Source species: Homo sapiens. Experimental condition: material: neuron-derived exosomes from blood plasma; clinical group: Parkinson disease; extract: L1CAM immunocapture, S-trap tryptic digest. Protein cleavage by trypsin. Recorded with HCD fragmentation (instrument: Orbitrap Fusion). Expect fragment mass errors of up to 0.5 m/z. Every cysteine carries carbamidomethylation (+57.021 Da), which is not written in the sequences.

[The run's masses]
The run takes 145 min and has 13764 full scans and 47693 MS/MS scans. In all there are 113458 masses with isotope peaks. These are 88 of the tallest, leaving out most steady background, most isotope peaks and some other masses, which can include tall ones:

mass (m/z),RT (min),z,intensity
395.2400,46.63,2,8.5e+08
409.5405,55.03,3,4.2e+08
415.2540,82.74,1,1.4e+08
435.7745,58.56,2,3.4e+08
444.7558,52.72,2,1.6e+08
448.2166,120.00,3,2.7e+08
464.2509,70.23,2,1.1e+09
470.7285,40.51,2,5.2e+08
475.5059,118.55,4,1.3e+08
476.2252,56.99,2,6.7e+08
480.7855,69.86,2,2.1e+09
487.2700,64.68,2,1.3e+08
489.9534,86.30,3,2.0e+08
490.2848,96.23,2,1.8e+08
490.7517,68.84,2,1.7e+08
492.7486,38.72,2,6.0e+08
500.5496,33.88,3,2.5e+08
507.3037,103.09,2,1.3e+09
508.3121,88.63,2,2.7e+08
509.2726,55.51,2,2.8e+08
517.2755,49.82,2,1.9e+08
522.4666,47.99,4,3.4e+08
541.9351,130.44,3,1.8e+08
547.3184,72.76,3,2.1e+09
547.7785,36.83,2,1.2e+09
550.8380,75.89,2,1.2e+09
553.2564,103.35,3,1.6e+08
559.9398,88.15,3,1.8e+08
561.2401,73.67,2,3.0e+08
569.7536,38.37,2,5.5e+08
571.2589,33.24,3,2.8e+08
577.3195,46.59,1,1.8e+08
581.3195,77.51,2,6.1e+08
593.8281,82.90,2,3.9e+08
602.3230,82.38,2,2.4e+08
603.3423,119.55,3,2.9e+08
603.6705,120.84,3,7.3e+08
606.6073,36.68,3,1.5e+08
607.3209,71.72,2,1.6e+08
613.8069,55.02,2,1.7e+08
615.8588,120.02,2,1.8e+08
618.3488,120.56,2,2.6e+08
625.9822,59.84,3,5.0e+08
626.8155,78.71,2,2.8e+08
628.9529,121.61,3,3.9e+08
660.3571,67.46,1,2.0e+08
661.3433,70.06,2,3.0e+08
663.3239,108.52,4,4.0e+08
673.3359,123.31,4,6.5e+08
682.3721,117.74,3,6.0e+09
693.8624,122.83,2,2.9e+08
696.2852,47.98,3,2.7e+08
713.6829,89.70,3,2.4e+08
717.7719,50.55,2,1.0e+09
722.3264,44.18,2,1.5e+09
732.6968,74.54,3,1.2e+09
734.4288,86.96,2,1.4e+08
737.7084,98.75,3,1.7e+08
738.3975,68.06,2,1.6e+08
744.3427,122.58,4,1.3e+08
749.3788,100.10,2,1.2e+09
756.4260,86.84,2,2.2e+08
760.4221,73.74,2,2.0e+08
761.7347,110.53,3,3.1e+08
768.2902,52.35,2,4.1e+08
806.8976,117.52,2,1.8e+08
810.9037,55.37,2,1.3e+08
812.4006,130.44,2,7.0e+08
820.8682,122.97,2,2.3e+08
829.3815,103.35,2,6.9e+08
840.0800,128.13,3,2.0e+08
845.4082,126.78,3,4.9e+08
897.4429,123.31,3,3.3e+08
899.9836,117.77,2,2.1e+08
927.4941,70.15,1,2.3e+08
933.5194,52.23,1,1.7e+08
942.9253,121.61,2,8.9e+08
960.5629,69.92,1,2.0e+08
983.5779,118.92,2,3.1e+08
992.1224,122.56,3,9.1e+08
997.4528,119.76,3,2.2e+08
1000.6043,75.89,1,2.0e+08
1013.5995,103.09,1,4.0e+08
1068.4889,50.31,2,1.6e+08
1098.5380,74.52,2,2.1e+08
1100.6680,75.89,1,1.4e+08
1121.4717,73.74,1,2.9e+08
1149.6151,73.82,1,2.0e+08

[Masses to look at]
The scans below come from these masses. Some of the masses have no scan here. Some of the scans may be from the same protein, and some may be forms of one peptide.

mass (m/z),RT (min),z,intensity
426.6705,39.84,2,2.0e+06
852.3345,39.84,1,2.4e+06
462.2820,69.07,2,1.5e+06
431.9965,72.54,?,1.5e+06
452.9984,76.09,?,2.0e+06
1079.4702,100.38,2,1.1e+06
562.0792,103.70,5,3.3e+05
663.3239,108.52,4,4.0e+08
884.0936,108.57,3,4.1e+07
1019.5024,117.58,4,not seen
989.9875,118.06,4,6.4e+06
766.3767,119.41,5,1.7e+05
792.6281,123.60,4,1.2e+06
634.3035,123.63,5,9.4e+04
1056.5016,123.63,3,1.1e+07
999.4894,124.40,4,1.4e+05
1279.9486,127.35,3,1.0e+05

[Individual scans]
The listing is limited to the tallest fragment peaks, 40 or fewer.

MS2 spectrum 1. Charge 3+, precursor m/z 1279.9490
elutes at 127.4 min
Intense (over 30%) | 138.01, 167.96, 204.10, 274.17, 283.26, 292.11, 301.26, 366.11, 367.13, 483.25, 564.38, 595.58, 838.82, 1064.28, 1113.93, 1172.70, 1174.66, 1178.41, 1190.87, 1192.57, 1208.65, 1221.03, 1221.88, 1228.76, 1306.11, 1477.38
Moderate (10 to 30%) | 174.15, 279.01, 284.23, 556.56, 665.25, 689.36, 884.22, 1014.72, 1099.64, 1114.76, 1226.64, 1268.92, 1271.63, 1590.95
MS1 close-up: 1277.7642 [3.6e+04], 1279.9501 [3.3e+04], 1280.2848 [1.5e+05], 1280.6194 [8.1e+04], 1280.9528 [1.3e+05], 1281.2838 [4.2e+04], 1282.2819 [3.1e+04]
Peak identities: 138.01 y2++, 689.36 y5+, 1221.03 y20++, 1306.11 y22++, 1590.95 y27++, 301.26 b3+, 1099.64 b10+, 1228.76 b11+, 174.15 a2+, 1271.63 a12+
First choice: NSVDELNNNVEAVSQTSSSSFQYMYLLKDLWQK
Posterior probability: 60%

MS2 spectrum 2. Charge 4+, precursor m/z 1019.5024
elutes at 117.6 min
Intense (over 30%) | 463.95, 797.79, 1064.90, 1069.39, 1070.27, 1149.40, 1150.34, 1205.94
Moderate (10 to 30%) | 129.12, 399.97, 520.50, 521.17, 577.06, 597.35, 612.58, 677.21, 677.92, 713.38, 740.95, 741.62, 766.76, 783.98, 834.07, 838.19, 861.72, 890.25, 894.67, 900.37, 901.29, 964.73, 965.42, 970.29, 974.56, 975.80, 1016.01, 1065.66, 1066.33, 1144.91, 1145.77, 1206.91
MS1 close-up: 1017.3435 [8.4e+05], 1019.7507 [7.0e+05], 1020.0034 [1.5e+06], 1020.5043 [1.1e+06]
Peak identities: none
First choice: none found

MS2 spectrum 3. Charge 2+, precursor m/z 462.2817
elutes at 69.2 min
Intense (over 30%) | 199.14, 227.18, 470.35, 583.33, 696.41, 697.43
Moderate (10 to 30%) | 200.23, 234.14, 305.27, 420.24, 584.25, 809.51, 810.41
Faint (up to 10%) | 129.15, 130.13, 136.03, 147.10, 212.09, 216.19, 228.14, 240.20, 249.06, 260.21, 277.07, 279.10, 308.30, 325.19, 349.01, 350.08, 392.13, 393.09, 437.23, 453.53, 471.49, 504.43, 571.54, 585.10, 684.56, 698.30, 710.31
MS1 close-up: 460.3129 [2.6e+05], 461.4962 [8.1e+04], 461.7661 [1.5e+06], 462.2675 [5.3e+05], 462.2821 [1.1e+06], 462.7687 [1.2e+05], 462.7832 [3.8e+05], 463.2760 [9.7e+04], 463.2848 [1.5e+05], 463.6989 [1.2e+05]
Peak identities: 147.10 y1+, 260.21 y2+, 470.35 y4+, 697.43 y6+, 227.18 b2+, 129.15 y1-H2O+, 437.23 b4-NH3+, 199.14 a2+, 471.49 y4+ isotope, 698.30 y6+ isotope
First choice: EPLNPLLK
Posterior probability: 70%

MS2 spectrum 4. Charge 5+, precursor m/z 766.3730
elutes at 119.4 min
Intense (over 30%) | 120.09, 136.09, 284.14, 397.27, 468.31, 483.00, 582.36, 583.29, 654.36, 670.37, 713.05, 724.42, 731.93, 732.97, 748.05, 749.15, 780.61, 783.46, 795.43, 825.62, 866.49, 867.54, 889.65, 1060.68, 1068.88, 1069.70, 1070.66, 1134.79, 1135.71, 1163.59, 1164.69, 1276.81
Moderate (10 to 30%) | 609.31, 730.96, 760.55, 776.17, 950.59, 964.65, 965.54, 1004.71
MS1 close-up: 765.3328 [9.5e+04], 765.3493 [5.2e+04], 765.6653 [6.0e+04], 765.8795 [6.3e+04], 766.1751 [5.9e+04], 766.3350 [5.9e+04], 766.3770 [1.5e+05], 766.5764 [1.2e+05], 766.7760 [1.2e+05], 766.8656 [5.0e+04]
Peak identities: 609.31 y5+, 724.42 y6+, 795.43 y7+, 866.49 y8+, 1163.59 y11+, 582.36 y11++, 731.93 y14++, 780.61 y15++, 468.31 b4+, 950.59 b25+++, 1276.81 y12+ or b22++, 120.09 Imm-F, 1164.69 y11+ isotope
First choice: EKPLLEKSHCIAEVENDEM[Oxidation]PADLPSLAADFVESK
Posterior probability: 65%
Other candidates: EKP[Oxidation]LLEKSHCIAEVENDEMPADLPSLAADFVESK, 15%; EKPLLEKSH[Oxidation]CIAEVENDEMPADLPSLAADFVESK, 10%
Positional isomers that this scan does not fully resolve.

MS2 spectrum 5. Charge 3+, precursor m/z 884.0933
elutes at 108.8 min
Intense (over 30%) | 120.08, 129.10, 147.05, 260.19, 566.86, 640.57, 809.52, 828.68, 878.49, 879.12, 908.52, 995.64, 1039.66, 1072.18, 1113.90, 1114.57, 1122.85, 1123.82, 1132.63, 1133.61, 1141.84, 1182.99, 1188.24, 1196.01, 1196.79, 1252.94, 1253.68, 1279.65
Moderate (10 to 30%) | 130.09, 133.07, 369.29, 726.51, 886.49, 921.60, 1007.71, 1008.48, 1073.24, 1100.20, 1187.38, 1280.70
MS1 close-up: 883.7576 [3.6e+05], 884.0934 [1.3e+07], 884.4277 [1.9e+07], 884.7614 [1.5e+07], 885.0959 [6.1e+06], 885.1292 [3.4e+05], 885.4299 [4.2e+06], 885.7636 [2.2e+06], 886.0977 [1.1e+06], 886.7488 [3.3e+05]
Peak identities: 147.05 y1+, 260.19 y2+, 995.64 y8+, 1132.63 y9+, 566.86 y9++, 1279.65 y10+, 640.57 y10++, 726.51 y12++, 921.60 y15++, 1141.84 y19++, 369.29 b3+, 809.52 b7+, 908.52 b8+, 1039.66 b9+, 828.68 b14++, 1007.71 b17++, 1072.18 b18++, 1122.85 b19++, 1196.01 b20++, 1252.94 b21++, 129.10 y1-H2O+, 1187.38 b20-H2O++, 878.49 parent-H2O+++, 120.08 Imm-F, 1133.61 y9+ isotope, 1280.70 y10+ isotope
First choice: LVRPEVDVMCTAFHDNEETFLK
Posterior probability: 99%

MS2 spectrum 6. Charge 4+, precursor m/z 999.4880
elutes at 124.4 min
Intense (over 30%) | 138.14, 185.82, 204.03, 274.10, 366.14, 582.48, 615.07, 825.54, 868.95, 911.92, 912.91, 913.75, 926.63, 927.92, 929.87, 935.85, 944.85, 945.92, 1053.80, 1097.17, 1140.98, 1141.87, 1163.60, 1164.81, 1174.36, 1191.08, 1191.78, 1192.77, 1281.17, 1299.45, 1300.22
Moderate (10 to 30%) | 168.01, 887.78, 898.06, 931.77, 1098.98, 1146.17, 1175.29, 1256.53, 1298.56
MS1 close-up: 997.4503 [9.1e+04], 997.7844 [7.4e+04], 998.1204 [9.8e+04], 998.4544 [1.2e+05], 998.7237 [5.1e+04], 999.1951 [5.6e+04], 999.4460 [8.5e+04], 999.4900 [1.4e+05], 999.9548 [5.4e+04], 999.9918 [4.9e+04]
Peak identities: none
First choice: not identified

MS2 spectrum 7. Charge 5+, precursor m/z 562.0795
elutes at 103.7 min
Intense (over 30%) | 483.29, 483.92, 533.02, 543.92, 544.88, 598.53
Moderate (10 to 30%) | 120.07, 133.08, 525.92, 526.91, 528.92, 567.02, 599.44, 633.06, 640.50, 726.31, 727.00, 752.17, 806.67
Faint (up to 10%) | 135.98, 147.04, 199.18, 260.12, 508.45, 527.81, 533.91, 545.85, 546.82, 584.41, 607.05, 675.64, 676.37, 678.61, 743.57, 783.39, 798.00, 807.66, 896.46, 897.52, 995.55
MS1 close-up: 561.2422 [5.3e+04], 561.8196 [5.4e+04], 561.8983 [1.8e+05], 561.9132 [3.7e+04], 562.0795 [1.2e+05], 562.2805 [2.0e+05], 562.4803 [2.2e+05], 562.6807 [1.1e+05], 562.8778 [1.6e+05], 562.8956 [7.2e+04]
Compared with scan 5, the neutral mass is about 156.10 Da heavier. The peaks in common include that scan's y1+, y2+, y8+, y9++, y10++ and y12++.
Peak identities: 147.04 y1+, 260.12 y2+, 995.55 y8+, 567.02 y9++, 640.50 y10++, 726.31 y12++, 806.67 y13++, 483.29 b8++, 533.02 b9++, 598.53 b10++, 678.61 b11++, 897.52 b15-H2O++, 120.07 Imm-F
First choice: RLVRPEVDVMCTAFHDNEETFLK
Posterior probability: 99%

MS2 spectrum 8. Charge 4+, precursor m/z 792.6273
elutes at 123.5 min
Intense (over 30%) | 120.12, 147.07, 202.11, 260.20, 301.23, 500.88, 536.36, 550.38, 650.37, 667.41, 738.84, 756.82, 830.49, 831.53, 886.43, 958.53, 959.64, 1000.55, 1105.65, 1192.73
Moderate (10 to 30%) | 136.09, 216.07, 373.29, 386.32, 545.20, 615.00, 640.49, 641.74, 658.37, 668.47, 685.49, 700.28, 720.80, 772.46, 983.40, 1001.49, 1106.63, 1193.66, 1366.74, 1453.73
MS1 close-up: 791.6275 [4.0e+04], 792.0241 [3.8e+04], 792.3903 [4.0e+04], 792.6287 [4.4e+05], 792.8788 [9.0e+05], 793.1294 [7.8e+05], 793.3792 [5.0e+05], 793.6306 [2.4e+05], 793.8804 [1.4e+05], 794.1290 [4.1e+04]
Peak identities: 147.07 y1+, 260.20 y2+, 373.29 y3+, 536.36 y4+, 667.41 y5+, 830.49 y6+, 958.53 y7+, 1192.73 y9+, 640.49 y10++, 1366.74 y11+, 1453.73 y12+, 202.11 b2+, 301.23 b3+, 545.20 b5+, 658.37 b6+, 772.46 b7+, 886.43 b8+, 1000.55 b9+, 500.88 b9++, 550.38 b10++, 615.00 b11++, 983.40 b9-NH3+, 650.37 y5-NH3+ or b12++, 1105.65 y8+ or b21++, 120.12 Imm-F, 136.09 Imm-Y, 668.47 y5+ isotope, 831.53 y6+ isotope, 959.64 y7+ isotope, 1001.49 b9+ isotope, 1193.66 y9+ isotope
First choice: NSVDELNNNVEAVSQTSSSSFQYMYLLK
Posterior probability: 99%

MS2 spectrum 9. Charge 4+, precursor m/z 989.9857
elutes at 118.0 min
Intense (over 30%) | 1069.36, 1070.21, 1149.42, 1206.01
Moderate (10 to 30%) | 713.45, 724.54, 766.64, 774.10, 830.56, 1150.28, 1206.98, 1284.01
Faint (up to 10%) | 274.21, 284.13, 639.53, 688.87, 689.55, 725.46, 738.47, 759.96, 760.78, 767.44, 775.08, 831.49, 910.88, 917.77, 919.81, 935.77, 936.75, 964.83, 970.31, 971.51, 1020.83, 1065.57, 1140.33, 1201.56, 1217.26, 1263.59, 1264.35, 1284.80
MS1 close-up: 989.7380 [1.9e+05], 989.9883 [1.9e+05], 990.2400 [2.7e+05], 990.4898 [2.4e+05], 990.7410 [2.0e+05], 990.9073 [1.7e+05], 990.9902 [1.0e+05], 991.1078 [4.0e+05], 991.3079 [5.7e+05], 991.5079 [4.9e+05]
Peak identities: 970.31 y16++, 1069.36 y18++, 713.45 y18+++, 1149.42 y19++, 766.64 y19+++, 1206.01 y20++, 1284.01 y22++, 964.83 y25+++, 1201.56 y32+++, 1263.59 y34+++, 284.13 b3+, 1065.57 b11+, 639.53 b13++, 724.54 b15++, 774.10 b16++, 830.56 b17++
First choice: APDAGGCLHADPDLGVLCPTGCQLQEALLQQERPIR at M+1
Posterior probability: 30%
Other candidates: APDAGGCLHADPDLGVLCPTGCQLQEALLQQ[Deamidated]ERPIR, 15%; APDAGGCLHADPDLGVLCPTGCQLQEALLQ[Deamidated]QERPIR, 15%; APDAGGCLHADPDLGVLCPTGCQLQ[Deamidated]EALLQQERPIR, 15%

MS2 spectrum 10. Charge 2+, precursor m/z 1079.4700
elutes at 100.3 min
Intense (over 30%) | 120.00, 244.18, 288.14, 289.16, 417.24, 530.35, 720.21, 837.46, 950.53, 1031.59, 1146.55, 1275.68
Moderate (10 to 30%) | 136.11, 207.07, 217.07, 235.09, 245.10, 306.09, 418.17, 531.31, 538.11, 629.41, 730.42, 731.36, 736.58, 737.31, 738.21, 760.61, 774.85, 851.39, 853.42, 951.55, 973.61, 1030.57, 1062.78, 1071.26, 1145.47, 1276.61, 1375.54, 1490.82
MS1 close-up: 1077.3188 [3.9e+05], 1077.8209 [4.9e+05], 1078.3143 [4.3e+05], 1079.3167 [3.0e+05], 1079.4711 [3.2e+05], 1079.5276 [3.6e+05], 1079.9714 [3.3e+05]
Peak identities: 417.24 y3+, 530.35 y4+, 629.41 y5+, 730.42 y6+, 973.61 y8+, 1030.57 y9+, 1145.47 y10+, 1375.54 y12+, 538.11 b4+, 736.58 y13-H2O++, 235.09 a2+, 1071.26 parent-NH3++, 136.11 Imm-Y, 418.17 y3+ isotope
First choice: VYCDMNTEN[Deamidated]GGWTVIQNR
Posterior probability: 98%

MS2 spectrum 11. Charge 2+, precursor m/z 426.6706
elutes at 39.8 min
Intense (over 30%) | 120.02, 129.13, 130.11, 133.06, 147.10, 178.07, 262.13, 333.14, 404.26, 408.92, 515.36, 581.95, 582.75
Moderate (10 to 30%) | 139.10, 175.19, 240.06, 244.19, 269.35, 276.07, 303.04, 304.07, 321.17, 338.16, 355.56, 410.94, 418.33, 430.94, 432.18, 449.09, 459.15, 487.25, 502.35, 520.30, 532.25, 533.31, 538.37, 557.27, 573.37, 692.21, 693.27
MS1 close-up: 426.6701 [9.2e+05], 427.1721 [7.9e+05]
Peak identities: 147.10 y1+, 262.13 y2+, 333.14 y3+, 404.26 y4+, 532.25 y5+, 692.21 y6+, 321.17 b2+, 449.09 b3+, 520.30 b4+, 129.13 y1-H2O+, 303.04 b2-H2O+, 133.06 a1+
First choice: CCQAADK
Posterior probability: 99%

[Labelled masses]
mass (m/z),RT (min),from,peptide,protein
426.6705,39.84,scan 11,CCQAADK,ALB
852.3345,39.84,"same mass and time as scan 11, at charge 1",CCQAADK,ALB
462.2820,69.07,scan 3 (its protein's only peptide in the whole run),EPLNPLLK (uncertain),"CC2D2B, if the peptide is right (rests on one peptide)"
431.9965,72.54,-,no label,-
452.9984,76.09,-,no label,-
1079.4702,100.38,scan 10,VYCDMNTEN[Deamidated]GGWTVIQNR,FGB
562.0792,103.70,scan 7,RLVRPEVDVMCTAFHDNEETFLK,ALB
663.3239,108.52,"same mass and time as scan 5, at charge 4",LVRPEVDVMCTAFHDNEETFLK,ALB
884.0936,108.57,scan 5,LVRPEVDVMCTAFHDNEETFLK,ALB
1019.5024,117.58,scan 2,no label,-
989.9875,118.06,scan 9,APDAGGCLHADPDLGVLCPTGCQLQEALLQQERPIR at M+1 (only a guess),"FGB, if the peptide is right"
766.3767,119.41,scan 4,EKPLLEKSHCIAEVENDEM[Oxidation]PADLPSLAADFVESK (site uncertain),ALB
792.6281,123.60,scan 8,NSVDELNNNVEAVSQTSSSSFQYMYLLK,FGB
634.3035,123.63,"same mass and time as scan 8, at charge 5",NSVDELNNNVEAVSQTSSSSFQYMYLLK,FGB
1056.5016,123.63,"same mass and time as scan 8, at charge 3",NSVDELNNNVEAVSQTSSSSFQYMYLLK,FGB
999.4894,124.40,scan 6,no label,-
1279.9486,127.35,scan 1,NSVDELNNNVEAVSQTSSSSFQYMYLLKDLWQK (uncertain),"FGB, if the peptide is right"

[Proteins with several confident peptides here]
- Scans 4, 5, 7 and 11: 4 peptides of Albumin (ALB, P02768). These scans cover residues 138-160, 192-198 and 304-337 of its 609 residues.
- Scans 8 and 10: 2 peptides of Fibrinogen beta chain (FGB, P02675). These scans cover residues 125-152 and 268-285 of its 491 residues. Scans 1 and 9 may belong here too.